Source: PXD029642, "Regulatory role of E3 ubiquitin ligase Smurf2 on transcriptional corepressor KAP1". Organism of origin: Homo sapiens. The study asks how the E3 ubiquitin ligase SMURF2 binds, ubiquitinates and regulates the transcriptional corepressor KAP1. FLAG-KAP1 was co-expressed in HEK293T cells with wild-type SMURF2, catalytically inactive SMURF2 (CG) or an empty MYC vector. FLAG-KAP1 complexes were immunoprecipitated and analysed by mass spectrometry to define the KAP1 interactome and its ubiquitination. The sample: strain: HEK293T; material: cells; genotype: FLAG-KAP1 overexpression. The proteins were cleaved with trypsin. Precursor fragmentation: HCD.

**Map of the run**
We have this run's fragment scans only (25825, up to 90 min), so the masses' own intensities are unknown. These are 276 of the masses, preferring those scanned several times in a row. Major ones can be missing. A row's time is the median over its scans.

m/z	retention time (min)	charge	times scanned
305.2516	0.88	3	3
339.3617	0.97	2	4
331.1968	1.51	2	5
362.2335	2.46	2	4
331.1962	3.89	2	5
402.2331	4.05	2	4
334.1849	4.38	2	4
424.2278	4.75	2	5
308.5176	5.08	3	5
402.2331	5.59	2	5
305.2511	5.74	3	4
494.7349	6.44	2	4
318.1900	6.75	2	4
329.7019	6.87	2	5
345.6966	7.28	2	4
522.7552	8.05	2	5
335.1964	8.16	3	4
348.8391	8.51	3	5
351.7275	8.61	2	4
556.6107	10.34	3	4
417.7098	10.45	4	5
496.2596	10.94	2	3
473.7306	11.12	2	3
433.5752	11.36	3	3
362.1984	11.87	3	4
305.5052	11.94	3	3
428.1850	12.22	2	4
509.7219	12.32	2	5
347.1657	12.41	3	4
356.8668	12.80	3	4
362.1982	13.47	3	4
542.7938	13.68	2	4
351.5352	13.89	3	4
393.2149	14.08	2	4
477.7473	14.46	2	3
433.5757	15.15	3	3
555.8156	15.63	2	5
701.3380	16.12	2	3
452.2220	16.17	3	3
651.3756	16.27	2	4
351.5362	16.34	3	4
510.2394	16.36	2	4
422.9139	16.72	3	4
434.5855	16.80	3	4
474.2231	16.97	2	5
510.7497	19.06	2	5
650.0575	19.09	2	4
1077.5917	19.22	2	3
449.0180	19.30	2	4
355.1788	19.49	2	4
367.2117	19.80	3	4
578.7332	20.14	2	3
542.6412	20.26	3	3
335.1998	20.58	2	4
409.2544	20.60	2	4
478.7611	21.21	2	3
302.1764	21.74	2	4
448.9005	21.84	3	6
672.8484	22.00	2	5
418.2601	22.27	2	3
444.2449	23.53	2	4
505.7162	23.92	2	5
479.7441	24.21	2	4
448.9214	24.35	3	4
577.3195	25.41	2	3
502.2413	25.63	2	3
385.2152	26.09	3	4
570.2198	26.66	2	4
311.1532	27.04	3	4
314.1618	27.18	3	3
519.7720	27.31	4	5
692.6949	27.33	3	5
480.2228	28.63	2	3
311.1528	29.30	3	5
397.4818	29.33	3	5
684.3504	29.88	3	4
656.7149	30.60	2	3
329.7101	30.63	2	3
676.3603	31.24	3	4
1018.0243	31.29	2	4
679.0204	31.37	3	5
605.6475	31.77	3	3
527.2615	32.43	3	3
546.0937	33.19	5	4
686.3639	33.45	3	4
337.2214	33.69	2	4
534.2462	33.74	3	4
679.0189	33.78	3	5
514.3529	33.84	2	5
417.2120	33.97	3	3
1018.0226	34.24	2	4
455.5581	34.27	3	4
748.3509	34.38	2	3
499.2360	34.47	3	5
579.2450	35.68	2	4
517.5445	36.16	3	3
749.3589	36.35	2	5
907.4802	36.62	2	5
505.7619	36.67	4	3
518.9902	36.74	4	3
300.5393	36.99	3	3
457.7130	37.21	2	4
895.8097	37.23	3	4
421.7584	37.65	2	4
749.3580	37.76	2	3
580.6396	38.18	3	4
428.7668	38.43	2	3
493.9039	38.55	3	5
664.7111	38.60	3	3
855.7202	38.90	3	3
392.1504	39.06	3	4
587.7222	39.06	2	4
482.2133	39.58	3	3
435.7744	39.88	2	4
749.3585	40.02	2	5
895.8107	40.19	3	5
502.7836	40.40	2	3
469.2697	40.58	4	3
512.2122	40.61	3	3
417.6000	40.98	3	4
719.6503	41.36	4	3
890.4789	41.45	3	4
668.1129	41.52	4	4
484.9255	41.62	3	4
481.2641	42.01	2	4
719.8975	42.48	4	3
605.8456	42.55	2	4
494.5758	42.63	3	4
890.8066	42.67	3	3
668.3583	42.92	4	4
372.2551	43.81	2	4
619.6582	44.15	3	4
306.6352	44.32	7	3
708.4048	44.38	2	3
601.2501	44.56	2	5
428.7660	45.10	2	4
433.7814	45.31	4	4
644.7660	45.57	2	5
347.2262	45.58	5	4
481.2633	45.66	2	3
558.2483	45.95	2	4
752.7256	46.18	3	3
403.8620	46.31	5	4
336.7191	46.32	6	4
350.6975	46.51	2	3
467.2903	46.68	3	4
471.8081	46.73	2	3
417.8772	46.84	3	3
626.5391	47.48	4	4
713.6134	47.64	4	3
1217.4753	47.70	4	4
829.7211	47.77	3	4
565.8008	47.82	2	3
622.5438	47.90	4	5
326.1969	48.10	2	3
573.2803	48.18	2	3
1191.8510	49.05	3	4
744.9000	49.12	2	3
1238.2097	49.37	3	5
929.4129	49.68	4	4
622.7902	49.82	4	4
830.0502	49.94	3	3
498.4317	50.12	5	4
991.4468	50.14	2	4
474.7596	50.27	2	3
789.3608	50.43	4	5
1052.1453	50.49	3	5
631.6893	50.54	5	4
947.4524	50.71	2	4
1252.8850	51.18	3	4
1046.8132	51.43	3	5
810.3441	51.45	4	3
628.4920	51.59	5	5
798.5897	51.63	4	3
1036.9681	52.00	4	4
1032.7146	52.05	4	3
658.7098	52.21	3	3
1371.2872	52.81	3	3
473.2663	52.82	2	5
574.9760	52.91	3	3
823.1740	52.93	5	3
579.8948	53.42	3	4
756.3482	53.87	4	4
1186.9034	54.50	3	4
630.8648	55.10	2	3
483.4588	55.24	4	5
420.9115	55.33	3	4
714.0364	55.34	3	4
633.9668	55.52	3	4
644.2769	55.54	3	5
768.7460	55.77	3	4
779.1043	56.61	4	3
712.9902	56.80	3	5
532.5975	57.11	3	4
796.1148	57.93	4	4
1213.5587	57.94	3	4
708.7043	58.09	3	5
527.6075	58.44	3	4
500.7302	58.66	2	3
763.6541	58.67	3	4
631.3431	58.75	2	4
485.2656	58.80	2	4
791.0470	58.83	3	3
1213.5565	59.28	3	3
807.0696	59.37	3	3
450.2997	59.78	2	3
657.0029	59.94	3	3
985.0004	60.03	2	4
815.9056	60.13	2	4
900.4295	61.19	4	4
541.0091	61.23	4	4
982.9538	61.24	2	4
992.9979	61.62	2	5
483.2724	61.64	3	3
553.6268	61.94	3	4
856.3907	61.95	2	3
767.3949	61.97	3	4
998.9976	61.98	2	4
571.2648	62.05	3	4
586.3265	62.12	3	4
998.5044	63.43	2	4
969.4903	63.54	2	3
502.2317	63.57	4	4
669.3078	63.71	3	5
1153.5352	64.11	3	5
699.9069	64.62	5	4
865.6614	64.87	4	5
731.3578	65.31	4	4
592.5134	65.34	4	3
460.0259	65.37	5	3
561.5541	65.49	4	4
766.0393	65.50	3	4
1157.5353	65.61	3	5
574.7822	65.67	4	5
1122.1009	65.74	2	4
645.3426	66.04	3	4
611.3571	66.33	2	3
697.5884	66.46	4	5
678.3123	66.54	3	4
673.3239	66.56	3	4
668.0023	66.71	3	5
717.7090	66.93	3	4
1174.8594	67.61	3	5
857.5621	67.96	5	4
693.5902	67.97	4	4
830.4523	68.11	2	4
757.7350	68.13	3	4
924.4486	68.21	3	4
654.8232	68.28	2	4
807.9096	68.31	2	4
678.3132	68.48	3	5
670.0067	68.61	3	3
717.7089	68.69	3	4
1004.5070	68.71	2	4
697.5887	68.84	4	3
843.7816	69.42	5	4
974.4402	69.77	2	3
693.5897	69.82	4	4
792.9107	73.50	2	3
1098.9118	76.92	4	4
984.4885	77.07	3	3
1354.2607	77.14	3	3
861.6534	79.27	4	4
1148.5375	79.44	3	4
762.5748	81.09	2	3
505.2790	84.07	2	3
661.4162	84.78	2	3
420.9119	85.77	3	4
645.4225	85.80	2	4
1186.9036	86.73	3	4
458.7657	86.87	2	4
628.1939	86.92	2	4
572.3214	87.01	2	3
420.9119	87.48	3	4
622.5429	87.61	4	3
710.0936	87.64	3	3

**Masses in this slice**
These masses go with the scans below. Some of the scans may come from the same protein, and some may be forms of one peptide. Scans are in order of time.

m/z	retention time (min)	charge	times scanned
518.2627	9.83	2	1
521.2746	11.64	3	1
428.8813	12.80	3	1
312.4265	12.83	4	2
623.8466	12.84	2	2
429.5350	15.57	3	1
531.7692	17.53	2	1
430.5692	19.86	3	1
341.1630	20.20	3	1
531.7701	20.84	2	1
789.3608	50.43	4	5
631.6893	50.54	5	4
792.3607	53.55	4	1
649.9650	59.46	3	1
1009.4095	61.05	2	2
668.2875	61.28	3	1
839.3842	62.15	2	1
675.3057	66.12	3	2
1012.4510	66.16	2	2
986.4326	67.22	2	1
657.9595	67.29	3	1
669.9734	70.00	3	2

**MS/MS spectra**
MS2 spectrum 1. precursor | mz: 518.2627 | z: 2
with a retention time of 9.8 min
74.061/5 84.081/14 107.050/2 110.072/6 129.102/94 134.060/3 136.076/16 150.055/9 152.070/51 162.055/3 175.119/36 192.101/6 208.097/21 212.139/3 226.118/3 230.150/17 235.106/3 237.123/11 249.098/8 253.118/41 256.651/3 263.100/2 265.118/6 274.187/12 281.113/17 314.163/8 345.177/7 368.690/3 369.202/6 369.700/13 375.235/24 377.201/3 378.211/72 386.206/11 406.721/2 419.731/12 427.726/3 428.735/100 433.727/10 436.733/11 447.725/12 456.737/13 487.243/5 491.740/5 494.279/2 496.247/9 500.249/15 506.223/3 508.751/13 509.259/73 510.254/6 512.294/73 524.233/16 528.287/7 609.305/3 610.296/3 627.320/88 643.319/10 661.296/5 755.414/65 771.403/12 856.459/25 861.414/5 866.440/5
Suggested sequence: unidentified

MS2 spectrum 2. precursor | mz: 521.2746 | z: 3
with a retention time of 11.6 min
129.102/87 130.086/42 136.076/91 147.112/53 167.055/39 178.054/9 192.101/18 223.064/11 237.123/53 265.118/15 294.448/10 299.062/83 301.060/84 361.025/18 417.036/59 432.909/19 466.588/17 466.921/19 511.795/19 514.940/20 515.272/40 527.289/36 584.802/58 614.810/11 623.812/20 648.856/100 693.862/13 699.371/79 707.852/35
Suggested sequence: YTKDHTVRSTGPAK with an M+1 precursor (very likely)
From: Transcription intermediary factor 1-beta (TRIM28, Q13263)
Assigned peaks:
147.112: y1
527.289: y10++
584.802: y11++
648.856: y12++
699.371: y13++
466.588: y13+++
265.118: b2
623.812: b11++
707.852: b13++
129.102: y1-H2O
130.086: y1-NH3
614.810: b11-H2O++
237.123: a2
514.940: parent-H2O+++
515.272: parent-NH3+++
136.076: imm. Y
466.921: y13+++ isotope

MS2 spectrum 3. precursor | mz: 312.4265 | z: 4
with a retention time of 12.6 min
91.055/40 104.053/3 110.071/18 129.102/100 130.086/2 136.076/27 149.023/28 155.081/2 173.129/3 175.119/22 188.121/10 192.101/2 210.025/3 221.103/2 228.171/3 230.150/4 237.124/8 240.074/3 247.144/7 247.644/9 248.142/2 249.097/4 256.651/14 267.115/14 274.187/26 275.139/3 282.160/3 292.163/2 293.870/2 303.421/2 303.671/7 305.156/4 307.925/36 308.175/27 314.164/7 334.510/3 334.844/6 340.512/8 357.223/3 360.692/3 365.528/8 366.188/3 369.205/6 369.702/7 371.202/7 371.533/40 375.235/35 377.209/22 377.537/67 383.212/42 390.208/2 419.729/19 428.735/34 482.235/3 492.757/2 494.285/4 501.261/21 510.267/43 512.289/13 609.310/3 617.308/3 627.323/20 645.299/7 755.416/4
Suggested sequence: VKYTKDHTVR (near certain)
From: Transcription intermediary factor 1-beta (TRIM28, Q13263)
Assigned peaks:
175.119: y1
274.187: y2
375.235: y3
188.121: y3++
512.289: y4
256.651: y4++
627.323: y5
314.164: y5++
755.416: y6
428.735: y7++
510.267: y8++
340.512: y8+++
383.212: y9+++
228.171: b2
357.223: y3-H2O
494.285: y4-H2O
247.644: y4-H2O++
609.310: y5-H2O
305.156: y5-H2O++
369.205: y6-H2O++
369.702: y6-NH3++
419.729: y7-H2O++
501.261: y8-H2O++
307.925: parent-H2O++++
308.175: parent-NH3++++
230.150: internal TK
292.163: internal KY
482.235: internal TKDH
110.071: imm. H
136.076: imm. Y

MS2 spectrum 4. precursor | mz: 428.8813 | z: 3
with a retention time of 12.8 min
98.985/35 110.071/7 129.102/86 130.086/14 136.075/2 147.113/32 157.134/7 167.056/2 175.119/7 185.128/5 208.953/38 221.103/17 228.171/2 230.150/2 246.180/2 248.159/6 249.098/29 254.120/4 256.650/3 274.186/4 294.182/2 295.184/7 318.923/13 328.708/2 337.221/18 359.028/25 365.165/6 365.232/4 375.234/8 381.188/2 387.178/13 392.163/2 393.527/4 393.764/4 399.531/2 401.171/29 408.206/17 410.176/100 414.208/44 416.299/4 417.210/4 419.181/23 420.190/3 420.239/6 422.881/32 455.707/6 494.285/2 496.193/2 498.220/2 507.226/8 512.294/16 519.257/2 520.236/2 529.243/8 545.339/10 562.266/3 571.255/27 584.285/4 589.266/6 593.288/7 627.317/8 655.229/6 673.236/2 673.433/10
Suggested sequence: VKYTKDHTVR with a calcium ion in place of two protons (+37.947 Da) (unlocalised) (toss-up)
From: Transcription intermediary factor 1-beta (TRIM28, Q13263), if the peptide is right
Assigned peaks:
175.119: y1
274.186: y2
375.234: y3
512.294: y4
256.650: y4++
529.243: y8++
593.288: y9++
228.171: b2
387.178: b6++
455.707: b7++
494.285: y4-H2O
520.236: y8-H2O++
584.285: y9-H2O++
422.881: parent-H2O+++
110.071: imm. H
136.075: imm. Y

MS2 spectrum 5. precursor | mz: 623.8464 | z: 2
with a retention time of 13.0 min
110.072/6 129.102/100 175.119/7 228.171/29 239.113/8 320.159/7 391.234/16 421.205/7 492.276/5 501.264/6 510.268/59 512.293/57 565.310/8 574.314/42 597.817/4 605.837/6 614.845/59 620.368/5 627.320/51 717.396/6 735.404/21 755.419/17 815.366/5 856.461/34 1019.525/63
Same neutral mass as scan 3, at another charge and at about the same time. The peaks in common include that scan's b2, y1, y4, y5, y6 and y8++.
Suggested sequence: VKYTKDHTVR (near certain)
From: Transcription intermediary factor 1-beta (TRIM28, Q13263)
Assigned peaks:
175.119: y1
512.293: y4
627.320: y5
755.419: y6
856.461: y7
1019.525: y8
510.268: y8++
574.314: y9++
228.171: b2
391.234: b3
492.276: b4
735.404: b6
501.264: y8-H2O++
565.310: y9-H2O++
717.396: b6-H2O
614.845: parent-H2O++
239.113: internal HT
110.072: imm. H

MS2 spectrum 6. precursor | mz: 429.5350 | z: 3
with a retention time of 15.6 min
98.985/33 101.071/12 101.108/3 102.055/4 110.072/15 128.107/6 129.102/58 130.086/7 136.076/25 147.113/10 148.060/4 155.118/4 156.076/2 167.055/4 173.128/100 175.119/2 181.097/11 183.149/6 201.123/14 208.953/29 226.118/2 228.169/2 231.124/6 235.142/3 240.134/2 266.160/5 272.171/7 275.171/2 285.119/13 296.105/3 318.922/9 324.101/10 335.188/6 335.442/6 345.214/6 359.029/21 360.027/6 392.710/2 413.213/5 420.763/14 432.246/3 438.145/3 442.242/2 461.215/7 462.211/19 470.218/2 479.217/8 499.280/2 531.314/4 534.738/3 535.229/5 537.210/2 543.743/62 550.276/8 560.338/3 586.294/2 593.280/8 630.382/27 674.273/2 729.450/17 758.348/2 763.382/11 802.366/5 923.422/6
Suggested sequence: TVYC(cam)NVHKHE (near certain)
From: Transcription intermediary factor 1-beta (TRIM28, Q13263)
Assigned peaks:
148.060: y1
285.119: y2
413.213: y3
550.276: y4
763.382: y6
923.422: y7
462.211: y7++
543.743: y8++
593.280: y9++
201.123: b2
534.738: y8-H2O++
535.229: y8-NH3++
173.128: a2
266.160: internal HK
296.105: internal YC(cam)-CO
324.101: internal YC(cam)
438.145: internal YC(cam)N
537.210: internal VYC(cam)N
101.108: imm. K
102.055: imm. E
110.072: imm. H
136.076: imm. Y

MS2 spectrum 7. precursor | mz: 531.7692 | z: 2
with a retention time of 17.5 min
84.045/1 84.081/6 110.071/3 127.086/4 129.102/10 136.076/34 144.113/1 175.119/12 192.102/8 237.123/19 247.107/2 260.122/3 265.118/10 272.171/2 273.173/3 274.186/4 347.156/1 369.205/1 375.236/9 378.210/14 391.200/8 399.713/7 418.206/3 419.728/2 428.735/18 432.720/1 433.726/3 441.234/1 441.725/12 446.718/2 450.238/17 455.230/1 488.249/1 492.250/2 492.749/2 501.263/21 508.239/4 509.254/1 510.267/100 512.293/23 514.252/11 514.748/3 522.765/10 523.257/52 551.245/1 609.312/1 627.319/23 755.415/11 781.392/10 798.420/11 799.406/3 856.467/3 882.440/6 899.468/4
Relative to scan 3, the neutral mass is about 184.15 Da lighter. The peaks in common include scan 3's y1, y2, y3, y4 and y5.
Suggested sequence: YTK(carb)DHTVR (very likely)
From: Transcription intermediary factor 1-beta (TRIM28, Q13263)
Assigned peaks:
175.119: y1
274.186: y2
375.236: y3
512.293: y4
627.319: y5
798.420: y6
399.713: y6++
899.468: y7
450.238: y7++
265.118: b2
551.245: b4
609.312: y5-H2O
781.392: y6-NH3
391.200: y6-NH3++
882.440: y7-NH3
441.234: y7-H2O++
441.725: y7-NH3++
247.107: b2-H2O
418.206: b3-H2O
237.123: a2
522.765: parent-H2O++
523.257: parent-NH3++
110.071: imm. H
136.076: imm. Y

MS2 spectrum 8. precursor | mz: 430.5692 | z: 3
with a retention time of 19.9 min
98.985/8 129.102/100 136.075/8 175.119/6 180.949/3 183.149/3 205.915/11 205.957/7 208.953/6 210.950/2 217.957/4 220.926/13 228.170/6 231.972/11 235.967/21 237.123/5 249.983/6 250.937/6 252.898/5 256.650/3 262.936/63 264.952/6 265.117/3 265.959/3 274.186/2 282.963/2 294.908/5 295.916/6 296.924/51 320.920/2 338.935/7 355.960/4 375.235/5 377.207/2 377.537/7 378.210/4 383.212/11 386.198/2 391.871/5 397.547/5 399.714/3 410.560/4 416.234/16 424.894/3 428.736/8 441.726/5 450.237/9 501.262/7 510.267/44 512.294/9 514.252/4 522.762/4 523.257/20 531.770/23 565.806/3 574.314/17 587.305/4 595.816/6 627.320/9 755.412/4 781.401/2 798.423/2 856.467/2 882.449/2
Suggested sequence: VKYTK(carb)DHTVR (toss-up); alternatively (carb)-VKYTKDHTVR (long shot); alternatively VK(carb)YTKDHTVR (long shot)
These differ only in where the modification sits.
From: Transcription intermediary factor 1-beta (TRIM28, Q13263)
Assigned peaks, taking the likeliest candidate:
175.119: y1
274.186: y2
375.235: y3
512.294: y4
256.650: y4++
627.320: y5
798.423: y6
399.714: y6++
450.237: y7++
531.770: y8++
595.816: y9++
397.547: y9+++
228.170: b2
781.401: y6-NH3
882.449: y7-NH3
441.726: y7-NH3++
522.762: y8-H2O++
523.257: y8-NH3++
587.305: y9-NH3++
424.894: parent-NH3+++
136.075: imm. Y

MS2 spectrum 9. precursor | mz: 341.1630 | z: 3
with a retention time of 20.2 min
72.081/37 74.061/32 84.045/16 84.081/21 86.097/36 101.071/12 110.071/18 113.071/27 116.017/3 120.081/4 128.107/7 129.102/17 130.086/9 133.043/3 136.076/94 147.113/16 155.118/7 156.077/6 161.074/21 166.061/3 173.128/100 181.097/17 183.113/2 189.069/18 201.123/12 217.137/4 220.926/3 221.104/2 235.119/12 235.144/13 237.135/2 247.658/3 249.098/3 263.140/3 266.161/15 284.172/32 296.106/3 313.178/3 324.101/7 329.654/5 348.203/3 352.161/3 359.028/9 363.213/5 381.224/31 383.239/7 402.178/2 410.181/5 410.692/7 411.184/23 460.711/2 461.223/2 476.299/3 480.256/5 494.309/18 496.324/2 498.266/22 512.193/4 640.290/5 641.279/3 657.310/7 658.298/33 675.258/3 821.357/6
Relative to scan 6, the neutral mass is about 265.12 Da lighter. The peaks in common include that scan's b2. Moved by the same mass, divided by the ion's charge: scan 6's y6 to 498.266 (y4 here), y7 to 658.298 (y5 here), y7++ to 329.654 (y5++ here), y8++ to 411.184 (y6++ here).
Suggested sequence: TVYC(cam)N(deam)VHK (near certain)
From: Transcription intermediary factor 1-beta (TRIM28, Q13263)
Assigned peaks:
147.113: y1
74.061: y1++
284.172: y2
383.239: y3
498.266: y4
658.298: y5
329.654: y5++
821.357: y6
411.184: y6++
201.123: b2
129.102: y1-H2O
130.086: y1-NH3
266.161: y2-H2O
480.256: y4-H2O
183.113: b2-H2O
173.128: a2
235.144: internal VY-CO
237.135: internal VH
263.140: internal VY
296.106: internal YC(cam)-CO
324.101: internal YC(cam)
352.161: internal N(deam)VH
512.193: internal C(cam)N(deam)VH
72.081: imm. V
84.081: imm. K-NH3
110.071: imm. H
133.043: imm. C(cam)
136.076: imm. Y

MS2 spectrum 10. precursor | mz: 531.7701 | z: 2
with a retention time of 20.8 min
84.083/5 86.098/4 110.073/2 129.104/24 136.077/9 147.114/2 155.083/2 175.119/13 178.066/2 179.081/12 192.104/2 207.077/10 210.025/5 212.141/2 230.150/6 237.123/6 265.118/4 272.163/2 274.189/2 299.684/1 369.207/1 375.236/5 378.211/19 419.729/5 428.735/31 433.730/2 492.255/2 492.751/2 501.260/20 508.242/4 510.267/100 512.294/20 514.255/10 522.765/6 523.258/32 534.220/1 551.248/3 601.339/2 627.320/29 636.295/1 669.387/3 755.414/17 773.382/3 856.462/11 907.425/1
The same precursor as scan 7, but 3 min later. A modification may sit on another residue here, which would move the fragments between the two sites. Recurring here: scan 7's b4, y1, y2, y3, y4 and y5.
Suggested sequence: (carb)-YTKDHTVR (very likely)
From: Transcription intermediary factor 1-beta (TRIM28, Q13263)
Assigned peaks:
175.119: y1
274.189: y2
375.236: y3
512.294: y4
627.320: y5
755.414: y6
378.211: y6++
856.462: y7
428.735: y7++
207.077: b1
551.248: b4
369.207: y6-H2O++
419.729: y7-H2O++
534.220: b4-NH3
179.081: a1
522.765: parent-H2O++
523.258: parent-NH3++
212.141: internal TK-H2O
230.150: internal TK
110.073: imm. H
136.077: imm. Y

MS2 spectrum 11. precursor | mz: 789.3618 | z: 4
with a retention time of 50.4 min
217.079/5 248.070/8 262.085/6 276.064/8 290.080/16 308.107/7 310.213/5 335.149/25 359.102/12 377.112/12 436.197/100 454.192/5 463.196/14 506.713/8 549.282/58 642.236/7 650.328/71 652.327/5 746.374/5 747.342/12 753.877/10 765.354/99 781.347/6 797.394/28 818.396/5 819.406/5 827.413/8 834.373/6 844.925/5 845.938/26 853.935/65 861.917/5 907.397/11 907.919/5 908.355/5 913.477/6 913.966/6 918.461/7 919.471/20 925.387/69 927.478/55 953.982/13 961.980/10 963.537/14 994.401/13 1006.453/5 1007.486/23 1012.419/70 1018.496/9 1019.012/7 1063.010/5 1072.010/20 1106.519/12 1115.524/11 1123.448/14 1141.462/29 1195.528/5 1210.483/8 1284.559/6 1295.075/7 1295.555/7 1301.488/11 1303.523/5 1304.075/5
Suggested sequence: TVYC(cam)NVHKH(ox)EPLVLFC(cam)ESC(cam)DTLTC(cam)R (long shot); alternatively TVYC(cam)NVH(ox)KHEPLVLFC(cam)ESC(cam)DTLTC(cam)R (long shot)
These differ only in where the modification sits.
From: Transcription intermediary factor 1-beta (TRIM28, Q13263), if the peptide is right
Assigned peaks, taking the likeliest candidate:
335.149: y2
436.197: y3
549.282: y4
650.328: y5
765.354: y6
925.387: y7
463.196: y7++
1012.419: y8
506.713: y8++
1141.462: y9
1301.488: y10
797.394: b13++
853.935: b14++
927.478: b15++
1007.486: b16++
1072.010: b17++
1115.524: b18++
1195.528: b19++
747.342: y6-H2O
908.355: y7-NH3
454.192: y7-H2O++
994.401: y8-H2O
1123.448: y9-H2O
844.925: b14-H2O++
918.461: b15-H2O++
1063.010: b17-H2O++
1106.519: b18-H2O++
1295.075: b21-NH3++
248.070: internal SC(cam)
262.085: internal TC(cam)
276.064: internal C(cam)D
290.080: internal C(cam)E
308.107: internal FC(cam)
310.213: internal PLV
359.102: internal C(cam)ES-H2O
377.112: internal C(cam)ES

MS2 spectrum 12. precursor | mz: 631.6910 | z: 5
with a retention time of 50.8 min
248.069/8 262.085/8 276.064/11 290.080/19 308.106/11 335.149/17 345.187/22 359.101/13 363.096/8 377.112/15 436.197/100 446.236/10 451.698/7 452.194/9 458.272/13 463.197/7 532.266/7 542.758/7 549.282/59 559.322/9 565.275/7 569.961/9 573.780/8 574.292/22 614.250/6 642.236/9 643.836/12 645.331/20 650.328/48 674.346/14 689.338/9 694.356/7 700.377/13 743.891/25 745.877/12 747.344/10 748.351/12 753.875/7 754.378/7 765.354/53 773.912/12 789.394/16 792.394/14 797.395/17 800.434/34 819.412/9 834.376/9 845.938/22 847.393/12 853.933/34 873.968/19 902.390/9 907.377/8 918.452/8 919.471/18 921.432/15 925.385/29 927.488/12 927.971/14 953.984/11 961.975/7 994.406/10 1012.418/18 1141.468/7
Suggested sequence: TVYC(cam)NVHKH(ox)EPLVLFC(cam)ESC(cam)DTLTC(cam)R (long shot); alternatively TVYC(cam)NVH(ox)KHEPLVLFC(cam)ESC(cam)DTLTC(cam)R (long shot); alternatively TVYC(cam)NVHKHEP(ox)LVLFC(cam)ESC(cam)DTLTC(cam)R (long shot)
These differ only in where the modification sits.
From: Transcription intermediary factor 1-beta (TRIM28, Q13263), if the peptide is right
Assigned peaks, taking the likeliest candidate:
335.149: y2
436.197: y3
549.282: y4
650.328: y5
765.354: y6
925.385: y7
463.197: y7++
1012.418: y8
1141.468: y9
797.395: b13++
853.933: b14++
747.344: y6-H2O
907.377: y7-H2O
994.406: y8-H2O
248.069: internal SC(cam)
262.085: internal TC(cam)
276.064: internal C(cam)D
290.080: internal C(cam)E
308.106: internal FC(cam)
359.101: internal C(cam)ES-H2O
363.096: internal SC(cam)D
377.112: internal C(cam)ES

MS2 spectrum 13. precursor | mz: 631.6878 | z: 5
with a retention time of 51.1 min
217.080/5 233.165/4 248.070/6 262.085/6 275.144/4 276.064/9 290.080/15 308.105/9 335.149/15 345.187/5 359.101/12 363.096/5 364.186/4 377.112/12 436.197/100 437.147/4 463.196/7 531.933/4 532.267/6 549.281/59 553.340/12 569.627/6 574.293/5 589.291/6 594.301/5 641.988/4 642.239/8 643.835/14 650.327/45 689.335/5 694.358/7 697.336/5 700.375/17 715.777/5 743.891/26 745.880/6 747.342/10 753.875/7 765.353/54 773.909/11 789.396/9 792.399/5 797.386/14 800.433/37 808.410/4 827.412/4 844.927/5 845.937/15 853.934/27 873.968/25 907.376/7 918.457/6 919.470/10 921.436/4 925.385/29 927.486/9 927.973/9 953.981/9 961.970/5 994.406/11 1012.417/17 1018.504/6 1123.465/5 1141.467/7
Suggested sequence: TVYC(cam)NVHKH(ox)EPLVLFC(cam)ESC(cam)DTLTC(cam)R (long shot); alternatively TVYC(cam)NVH(ox)KHEPLVLFC(cam)ESC(cam)DTLTC(cam)R (long shot); alternatively TVYC(cam)NVHKHEP(ox)LVLFC(cam)ESC(cam)DTLTC(cam)R (long shot)
These differ only in where the modification sits.
From: Transcription intermediary factor 1-beta (TRIM28, Q13263), if the peptide is right
Assigned peaks, taking the likeliest candidate:
335.149: y2
436.197: y3
549.281: y4
275.144: y4++
650.327: y5
765.353: y6
925.385: y7
463.196: y7++
1012.417: y8
1141.467: y9
364.186: b3
531.933: b13+++
853.934: b14++
569.627: b14+++
747.342: y6-H2O
907.376: y7-H2O
994.406: y8-H2O
642.239: y10-H2O++
715.777: y11-H2O++
844.927: b14-H2O++
918.457: b15-H2O++
217.080: internal ES
248.070: internal SC(cam)
262.085: internal TC(cam)
276.064: internal C(cam)D
290.080: internal C(cam)E
308.105: internal FC(cam)
359.101: internal C(cam)ES-H2O
363.096: internal SC(cam)D
377.112: internal C(cam)ES
437.147: internal FC(cam)E
532.267: b13+++ isotope

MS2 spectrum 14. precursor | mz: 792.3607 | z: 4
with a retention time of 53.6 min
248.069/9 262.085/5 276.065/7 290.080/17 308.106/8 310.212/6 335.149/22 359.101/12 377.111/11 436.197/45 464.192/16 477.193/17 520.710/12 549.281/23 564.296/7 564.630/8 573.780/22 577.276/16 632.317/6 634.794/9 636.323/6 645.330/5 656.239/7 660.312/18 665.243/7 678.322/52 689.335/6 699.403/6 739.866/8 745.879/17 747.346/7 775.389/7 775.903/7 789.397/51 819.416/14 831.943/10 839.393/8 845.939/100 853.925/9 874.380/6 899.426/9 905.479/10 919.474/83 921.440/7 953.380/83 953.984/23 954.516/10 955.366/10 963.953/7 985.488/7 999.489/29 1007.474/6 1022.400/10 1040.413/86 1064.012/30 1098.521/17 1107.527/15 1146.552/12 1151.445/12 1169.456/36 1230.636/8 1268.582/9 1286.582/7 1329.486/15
Suggested sequence: TVYC(cam)NVHKHEPLVLFC(cam)ESC(cam)DT(fo)LTC(cam)R (toss-up); alternatively TVYC(cam)NVHKHEPLVLFC(cam)ESC(cam)DTLT(fo)C(cam)R (long shot)
These differ only in where the modification sits.
From: Transcription intermediary factor 1-beta (TRIM28, Q13263)
Assigned peaks, taking the likeliest candidate:
335.149: y2
436.197: y3
549.281: y4
678.322: y5
953.380: y7
477.193: y7++
1040.413: y8
520.710: y8++
1169.456: y9
1329.486: y10
665.243: y10++
874.380: b7
1268.582: b10
634.794: b10++
739.866: b12++
789.397: b13++
845.939: b14++
564.296: b14+++
919.474: b15++
999.489: b16++
1064.012: b17++
1107.527: b18++
660.312: y5-H2O
1022.400: y8-H2O
1151.445: y9-H2O
656.239: y10-H2O++
1098.521: b18-H2O++
248.069: internal SC(cam)
262.085: internal TC(cam)
276.065: internal C(cam)D
290.080: internal C(cam)E
308.106: internal FC(cam)
310.212: internal PLV
359.101: internal C(cam)ES-H2O
377.111: internal C(cam)ES
564.630: b14+++ isotope

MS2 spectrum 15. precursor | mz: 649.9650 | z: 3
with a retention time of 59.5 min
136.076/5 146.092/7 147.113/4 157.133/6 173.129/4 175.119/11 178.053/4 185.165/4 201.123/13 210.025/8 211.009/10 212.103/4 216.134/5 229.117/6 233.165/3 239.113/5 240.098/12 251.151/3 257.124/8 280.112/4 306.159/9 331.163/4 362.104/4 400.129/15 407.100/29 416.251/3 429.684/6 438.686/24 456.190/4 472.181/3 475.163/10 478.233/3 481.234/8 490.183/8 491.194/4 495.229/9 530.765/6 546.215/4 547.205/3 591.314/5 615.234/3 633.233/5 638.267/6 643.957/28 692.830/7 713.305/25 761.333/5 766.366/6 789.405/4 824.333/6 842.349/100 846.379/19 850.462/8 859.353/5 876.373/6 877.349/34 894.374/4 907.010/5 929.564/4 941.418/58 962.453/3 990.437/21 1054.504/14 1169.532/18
Suggested sequence: QQC(cam)FSKDIVEN(-nh3)YFMR (likely)
From: Transcription intermediary factor 1-beta (TRIM28, Q13263), if the peptide is right
Assigned peaks:
175.119: y1
306.159: y2
713.305: y5
842.349: y6
941.418: y7
1054.504: y8
1169.532: y9
692.830: y11++
766.366: y12++
846.379: y13++
257.124: b2
894.374: b7
824.333: y6-H2O
239.113: b2-H2O
240.098: b2-NH3
400.129: b3-NH3
546.215: b4-H2O
761.333: b6-H2O
876.373: b7-H2O
877.349: b7-NH3
438.686: b7-H2O++
990.437: b8-NH3
495.229: b8-H2O++
643.957: parent-H2O+++
201.123: internal DI-CO
216.134: internal SK
229.117: internal DI
331.163: internal SKD
136.076: imm. Y

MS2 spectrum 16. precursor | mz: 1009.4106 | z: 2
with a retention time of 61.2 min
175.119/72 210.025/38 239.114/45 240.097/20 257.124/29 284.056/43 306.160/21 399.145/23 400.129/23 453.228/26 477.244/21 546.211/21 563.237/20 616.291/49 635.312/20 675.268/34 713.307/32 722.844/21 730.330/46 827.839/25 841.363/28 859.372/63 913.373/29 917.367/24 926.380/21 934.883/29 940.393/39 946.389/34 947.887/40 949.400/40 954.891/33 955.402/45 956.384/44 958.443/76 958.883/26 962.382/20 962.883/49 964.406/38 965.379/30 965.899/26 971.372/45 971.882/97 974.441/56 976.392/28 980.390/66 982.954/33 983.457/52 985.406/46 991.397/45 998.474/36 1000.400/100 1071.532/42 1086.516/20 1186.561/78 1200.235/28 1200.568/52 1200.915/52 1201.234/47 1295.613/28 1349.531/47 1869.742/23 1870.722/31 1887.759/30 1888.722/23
Suggested sequence: QQC(cam)FSKDIVENYFMR with an iron(III) ion in place of three protons (+52.911 Da) (unlocalised) (very likely)
From: Transcription intermediary factor 1-beta (TRIM28, Q13263)
Assigned peaks:
175.119: y1
306.160: y2
453.228: y3
616.291: y4
730.330: y5
859.372: y6
958.443: y7
1071.532: y8
257.124: b2
713.307: y5-NH3
841.363: y6-H2O
239.114: b2-H2O
240.097: b2-NH3
399.145: b3-H2O
400.129: b3-NH3
546.211: b4-H2O
1000.400: parent-H2O++

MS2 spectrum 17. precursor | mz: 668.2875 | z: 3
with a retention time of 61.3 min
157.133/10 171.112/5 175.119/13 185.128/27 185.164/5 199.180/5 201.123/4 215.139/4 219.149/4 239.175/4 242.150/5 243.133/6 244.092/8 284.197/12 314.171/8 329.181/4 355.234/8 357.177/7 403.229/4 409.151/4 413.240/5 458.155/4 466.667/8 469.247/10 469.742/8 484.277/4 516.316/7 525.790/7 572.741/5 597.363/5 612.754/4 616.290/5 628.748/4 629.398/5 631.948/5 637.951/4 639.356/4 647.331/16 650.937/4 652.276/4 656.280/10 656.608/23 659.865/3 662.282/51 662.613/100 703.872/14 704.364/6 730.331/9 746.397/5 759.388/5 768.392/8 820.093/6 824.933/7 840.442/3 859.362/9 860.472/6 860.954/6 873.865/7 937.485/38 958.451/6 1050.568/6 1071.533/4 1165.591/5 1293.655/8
Compared with scan 16, this peptide measures about 14.97 Da lighter. Shared peaks include scan 16's y1, y4, y5, y7 and y8.
Suggested sequence: QQC(cam)FSKDIVENYFMR with a calcium ion in place of two protons (+37.947 Da) (unlocalised) (likely)
From: Transcription intermediary factor 1-beta (TRIM28, Q13263), if the peptide is right
Assigned peaks:
175.119: y1
616.290: y4
730.331: y5
958.451: y7
1071.533: y8
612.754: y9++
873.865: y13++
466.667: b7++
572.741: b9++
458.155: b7-NH3++
628.748: b10-NH3++
662.282: parent-H2O+++
662.613: parent-NH3+++

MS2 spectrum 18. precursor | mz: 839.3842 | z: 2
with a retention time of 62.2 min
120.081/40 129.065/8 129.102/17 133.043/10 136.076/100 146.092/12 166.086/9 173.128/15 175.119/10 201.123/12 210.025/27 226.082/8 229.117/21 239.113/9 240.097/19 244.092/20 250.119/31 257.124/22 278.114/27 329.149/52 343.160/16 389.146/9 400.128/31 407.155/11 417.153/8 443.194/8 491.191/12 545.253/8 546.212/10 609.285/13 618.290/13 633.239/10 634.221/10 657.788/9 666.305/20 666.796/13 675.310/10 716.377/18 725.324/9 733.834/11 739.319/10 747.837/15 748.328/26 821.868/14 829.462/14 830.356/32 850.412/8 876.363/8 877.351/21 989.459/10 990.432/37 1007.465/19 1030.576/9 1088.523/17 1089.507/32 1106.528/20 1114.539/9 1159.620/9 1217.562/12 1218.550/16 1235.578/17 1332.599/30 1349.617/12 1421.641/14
Suggested sequence: QQC(cam)FSKDIVENYF (near certain)
From: Transcription intermediary factor 1-beta (TRIM28, Q13263)
Assigned peaks:
166.086: y1
329.149: y2
443.194: y3
1114.539: y9
1421.641: y11
257.124: b2
417.153: b3
1007.465: b8
1106.528: b9
1235.578: b10
618.290: b10++
1349.617: b11
675.310: b11++
239.113: b2-H2O
240.097: b2-NH3
400.128: b3-NH3
546.212: b4-H2O
633.239: b5-H2O
876.363: b7-H2O
877.351: b7-NH3
989.459: b8-H2O
990.432: b8-NH3
1088.523: b9-H2O
1089.507: b9-NH3
545.253: b9-NH3++
1217.562: b10-H2O
1218.550: b10-NH3
609.285: b10-H2O++
1332.599: b11-NH3
666.305: b11-H2O++
666.796: b11-NH3++
747.837: b12-H2O++
748.328: b12-NH3++
201.123: internal DI-CO
226.082: internal EN-H2O
229.117: internal DI
244.092: internal EN
250.119: internal NY-CO
278.114: internal NY
343.160: internal VEN
389.146: internal ENY-H2O
407.155: internal ENY
120.081: imm. F
133.043: imm. C(cam)
136.076: imm. Y

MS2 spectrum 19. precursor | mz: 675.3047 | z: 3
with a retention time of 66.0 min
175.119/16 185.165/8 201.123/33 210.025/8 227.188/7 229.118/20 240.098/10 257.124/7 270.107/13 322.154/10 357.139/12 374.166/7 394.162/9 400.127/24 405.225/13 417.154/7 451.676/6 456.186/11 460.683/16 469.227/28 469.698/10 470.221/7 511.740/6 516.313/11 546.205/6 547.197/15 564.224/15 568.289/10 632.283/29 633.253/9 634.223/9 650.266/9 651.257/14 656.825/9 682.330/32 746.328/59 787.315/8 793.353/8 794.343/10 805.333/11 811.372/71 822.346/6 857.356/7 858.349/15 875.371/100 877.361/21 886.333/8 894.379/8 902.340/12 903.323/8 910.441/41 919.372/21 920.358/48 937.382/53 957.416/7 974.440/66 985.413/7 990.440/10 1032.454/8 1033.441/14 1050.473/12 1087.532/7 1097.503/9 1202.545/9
Suggested sequence: QQC(cam)FSK(carb)DIVENYFM(ox)R (very likely)
From: Transcription intermediary factor 1-beta (TRIM28, Q13263)
Assigned peaks:
175.119: y1
322.154: y2
469.227: y3
632.283: y4
746.328: y5
875.371: y6
974.440: y7
1087.532: y8
1202.545: y9
257.124: b2
417.154: b3
564.224: b4
651.257: b5
937.382: b7
1050.473: b8
405.225: y3-CH4SO
568.289: y4-CH4SO
682.330: y5-CH4SO
811.372: y6-CH4SO
857.356: y6-H2O
858.349: y6-NH3
910.441: y7-CH4SO
957.416: y7-NH3
240.098: b2-NH3
400.127: b3-NH3
547.197: b4-NH3
634.223: b5-NH3
805.333: b6-NH3
919.372: b7-H2O
920.358: b7-NH3
460.683: b7-NH3++
1032.454: b8-H2O
1033.441: b8-NH3
201.123: internal DI-CO
229.118: internal DI
374.166: internal SK(carb)D

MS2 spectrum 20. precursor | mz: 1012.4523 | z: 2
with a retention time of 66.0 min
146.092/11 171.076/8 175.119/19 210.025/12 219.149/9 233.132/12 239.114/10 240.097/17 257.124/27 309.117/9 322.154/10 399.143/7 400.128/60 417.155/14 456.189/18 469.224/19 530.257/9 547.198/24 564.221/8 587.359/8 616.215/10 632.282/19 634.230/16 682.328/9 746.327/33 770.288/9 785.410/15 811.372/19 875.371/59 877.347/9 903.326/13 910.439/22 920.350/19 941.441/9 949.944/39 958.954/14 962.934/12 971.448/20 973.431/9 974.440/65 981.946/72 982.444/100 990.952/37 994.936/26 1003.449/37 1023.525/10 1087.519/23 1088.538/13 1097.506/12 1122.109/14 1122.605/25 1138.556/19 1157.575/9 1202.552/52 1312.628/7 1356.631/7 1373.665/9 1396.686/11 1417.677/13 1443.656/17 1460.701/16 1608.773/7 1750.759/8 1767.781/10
Same neutral mass as scan 19, at another charge and at about the same time. The peaks in common include that scan's y2, y3, y4, y5, y6, y7, y8 and y9.
Suggested sequence: QQC(cam)FSK(carb)DIVENYFM(ox)R (very likely)
From: Transcription intermediary factor 1-beta (TRIM28, Q13263)
Assigned peaks:
175.119: y1
322.154: y2
469.224: y3
632.282: y4
746.327: y5
875.371: y6
974.440: y7
1087.519: y8
1202.552: y9
1373.665: y10
1767.781: y13
257.124: b2
417.155: b3
564.221: b4
682.328: y5-CH4SO
811.372: y6-CH4SO
910.439: y7-CH4SO
1023.525: y8-CH4SO
1138.556: y9-CH4SO
1356.631: y10-NH3
1396.686: y11-CH4SO
1443.656: y11-NH3
1750.759: y13-NH3
239.114: b2-H2O
240.097: b2-NH3
399.143: b3-H2O
400.128: b3-NH3
547.198: b4-NH3
634.230: b5-NH3
920.350: b7-NH3
1003.449: parent-H2O++

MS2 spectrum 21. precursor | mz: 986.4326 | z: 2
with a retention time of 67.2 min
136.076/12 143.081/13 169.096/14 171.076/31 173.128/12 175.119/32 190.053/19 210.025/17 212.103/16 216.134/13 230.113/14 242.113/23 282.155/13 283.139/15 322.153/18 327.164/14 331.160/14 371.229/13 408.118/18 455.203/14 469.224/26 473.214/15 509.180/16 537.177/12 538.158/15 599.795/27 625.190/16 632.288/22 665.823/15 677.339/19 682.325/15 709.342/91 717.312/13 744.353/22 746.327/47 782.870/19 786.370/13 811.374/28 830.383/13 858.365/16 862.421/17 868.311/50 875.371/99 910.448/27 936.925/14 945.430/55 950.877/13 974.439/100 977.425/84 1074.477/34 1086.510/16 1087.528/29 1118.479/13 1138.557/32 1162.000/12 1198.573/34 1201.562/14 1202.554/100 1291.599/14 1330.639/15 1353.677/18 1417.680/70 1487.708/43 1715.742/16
Compared with scan 20, the neutral mass is about 52.04 Da lighter. Shared peaks include that scan's y2, y3, y4, y5, y6, y7, y8 and y9. Moved by the same mass: that scan's y13 to 1715.742.
Suggested sequence: QQC(triox)FSKDIVENYFM(ox)R (very likely)
From: Transcription intermediary factor 1-beta (TRIM28, Q13263)
Assigned peaks:
175.119: y1
322.153: y2
469.224: y3
632.288: y4
746.327: y5
875.371: y6
974.439: y7
1087.528: y8
1202.554: y9
1330.639: y10
665.823: y10++
1417.680: y11
709.342: y11++
782.870: y12++
1715.742: y13
858.365: y13++
408.118: b3
811.374: y6-CH4SO
1138.557: y9-CH4SO
1353.677: y11-CH4SO
677.339: y11-CH4SO++
537.177: b4-H2O
538.158: b4-NH3
625.190: b5-NH3
868.311: b7-NH3
977.425: parent-H2O++
216.134: internal SK
331.160: internal SKD
136.076: imm. Y

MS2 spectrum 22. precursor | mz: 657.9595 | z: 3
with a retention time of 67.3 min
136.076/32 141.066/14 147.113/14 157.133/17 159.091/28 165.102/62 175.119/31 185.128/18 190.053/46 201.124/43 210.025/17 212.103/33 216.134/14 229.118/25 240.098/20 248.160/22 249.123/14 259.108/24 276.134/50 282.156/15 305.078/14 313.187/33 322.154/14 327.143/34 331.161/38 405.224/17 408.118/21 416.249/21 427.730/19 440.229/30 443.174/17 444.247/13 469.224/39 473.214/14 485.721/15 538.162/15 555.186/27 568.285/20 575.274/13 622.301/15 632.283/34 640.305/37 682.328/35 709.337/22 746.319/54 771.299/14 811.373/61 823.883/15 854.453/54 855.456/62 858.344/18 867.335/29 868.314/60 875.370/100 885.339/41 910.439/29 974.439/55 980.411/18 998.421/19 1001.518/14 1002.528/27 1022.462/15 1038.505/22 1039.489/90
Same neutral mass as scan 21, at another charge and at about the same time. The peaks in common include that scan's b3, y1, y2, y3, y4, y6, y7 and y11++.
Suggested sequence: QQC(triox)FSKDIVENYFM(ox)R (very likely)
From: Transcription intermediary factor 1-beta (TRIM28, Q13263)
Assigned peaks:
175.119: y1
322.154: y2
469.224: y3
632.283: y4
875.370: y6
974.439: y7
709.337: y11++
408.118: b3
555.186: b4
885.339: b7
443.174: b7++
998.421: b8
405.224: y3-CH4SO
568.285: y4-CH4SO
682.328: y5-CH4SO
811.373: y6-CH4SO
858.344: y6-NH3
910.439: y7-CH4SO
240.098: b2-NH3
538.162: b4-NH3
867.335: b7-H2O
868.314: b7-NH3
980.411: b8-H2O
331.161: internal SKD
444.247: internal SKDI
136.076: imm. Y

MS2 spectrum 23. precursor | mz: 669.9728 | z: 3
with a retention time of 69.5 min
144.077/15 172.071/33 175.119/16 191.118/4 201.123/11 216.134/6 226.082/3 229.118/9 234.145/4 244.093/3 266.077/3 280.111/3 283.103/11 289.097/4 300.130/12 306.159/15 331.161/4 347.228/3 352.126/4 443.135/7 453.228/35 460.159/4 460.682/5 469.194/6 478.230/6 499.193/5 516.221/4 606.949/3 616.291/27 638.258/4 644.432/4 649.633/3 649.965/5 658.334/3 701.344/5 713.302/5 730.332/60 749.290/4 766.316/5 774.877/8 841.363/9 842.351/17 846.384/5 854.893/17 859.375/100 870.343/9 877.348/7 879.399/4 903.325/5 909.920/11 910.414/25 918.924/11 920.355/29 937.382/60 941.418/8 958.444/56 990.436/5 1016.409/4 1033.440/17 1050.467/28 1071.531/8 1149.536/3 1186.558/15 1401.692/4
Relative to scan 20, this peptide measures about 15.99 Da lighter. Recurring here: scan 20's y1. Shifted by that mass: scan 20's y2 to 306.159, y3 to 453.228, y4 to 616.291, y5 to 730.332, y6 to 859.375.
Suggested sequence: (carb)-QQC(cam)FSKDIVENYFMR (very likely)
From: Transcription intermediary factor 1-beta (TRIM28, Q13263)
Assigned peaks:
175.119: y1
306.159: y2
453.228: y3
616.291: y4
730.332: y5
859.375: y6
958.444: y7
1071.531: y8
1186.558: y9
1401.692: y11
701.344: y11++
774.877: y12++
854.893: y13++
918.924: y14++
172.071: b1
300.130: b2
460.159: b3
937.382: b7
469.194: b7++
1050.467: b8
1149.536: b9
713.302: y5-NH3
841.363: y6-H2O
842.351: y6-NH3
941.418: y7-NH3
846.384: y13-NH3++
909.920: y14-H2O++
910.414: y14-NH3++
283.103: b2-NH3
443.135: b3-NH3
920.355: b7-NH3
460.682: b7-NH3++
1033.440: b8-NH3
144.077: a1
201.123: internal DI-CO
216.134: internal SK
226.082: internal EN-H2O
229.118: internal DI
244.093: internal EN
289.097: internal QC(cam)
331.161: internal SKD
478.230: internal FSKD

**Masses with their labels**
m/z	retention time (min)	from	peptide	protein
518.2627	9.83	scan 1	not assigned	-
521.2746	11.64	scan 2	YTKDHTVRSTGPAK with an M+1 precursor	TRIM28
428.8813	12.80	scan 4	VKYTKDHTVR, carrying a calcium ion in place of two protons (+37.947 Da) at an undetermined site (only a guess)	TRIM28, if the peptide is right
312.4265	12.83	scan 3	VKYTKDHTVR	TRIM28
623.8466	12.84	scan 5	VKYTKDHTVR	TRIM28
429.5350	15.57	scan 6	TVYC(cam)NVHKHE	TRIM28
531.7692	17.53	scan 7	YTK(carb)DHTVR	TRIM28
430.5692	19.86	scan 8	VKYTK(carb)DHTVR (site uncertain)	TRIM28
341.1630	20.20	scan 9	TVYC(cam)N(deam)VHK	TRIM28
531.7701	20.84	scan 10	(carb)-YTKDHTVR	TRIM28
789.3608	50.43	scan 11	TVYC(cam)NVHKH(ox)EPLVLFC(cam)ESC(cam)DTLTC(cam)R (only a guess)	TRIM28, if the peptide is right
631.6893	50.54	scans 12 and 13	TVYC(cam)NVHKH(ox)EPLVLFC(cam)ESC(cam)DTLTC(cam)R (only a guess)	TRIM28, if the peptide is right
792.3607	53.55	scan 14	TVYC(cam)NVHKHEPLVLFC(cam)ESC(cam)DT(fo)LTC(cam)R (site uncertain)	TRIM28
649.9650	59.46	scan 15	QQC(cam)FSKDIVEN(-nh3)YFMR (uncertain)	TRIM28, if the peptide is right
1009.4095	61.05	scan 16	QQC(cam)FSKDIVENYFMR with an iron(III) ion in place of three protons (+52.911 Da) (unlocalised)	TRIM28
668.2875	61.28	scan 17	QQC(cam)FSKDIVENYFMR with a calcium ion in place of two protons (+37.947 Da); the site is not settled (uncertain)	TRIM28, if the peptide is right
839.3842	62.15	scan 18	QQC(cam)FSKDIVENYF	TRIM28
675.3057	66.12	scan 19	QQC(cam)FSK(carb)DIVENYFM(ox)R	TRIM28
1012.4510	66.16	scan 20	QQC(cam)FSK(carb)DIVENYFM(ox)R	TRIM28
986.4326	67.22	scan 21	QQC(triox)FSKDIVENYFM(ox)R	TRIM28
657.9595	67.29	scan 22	QQC(triox)FSKDIVENYFM(ox)R	TRIM28
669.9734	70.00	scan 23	(carb)-QQC(cam)FSKDIVENYFMR	TRIM28

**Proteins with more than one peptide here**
- Scans 2, 3, 5, 6, 7, 8, 9, 10, 14, 16, 18, 19, 20, 21, 22 and 23: 8 peptides of Transcription intermediary factor 1-beta (TRIM28, Q13263). These scans cover residues 122-136, 184-199 and 206-230 of its 835 residues. Scans 4, 11, 12, 13, 15 and 17 may belong here too.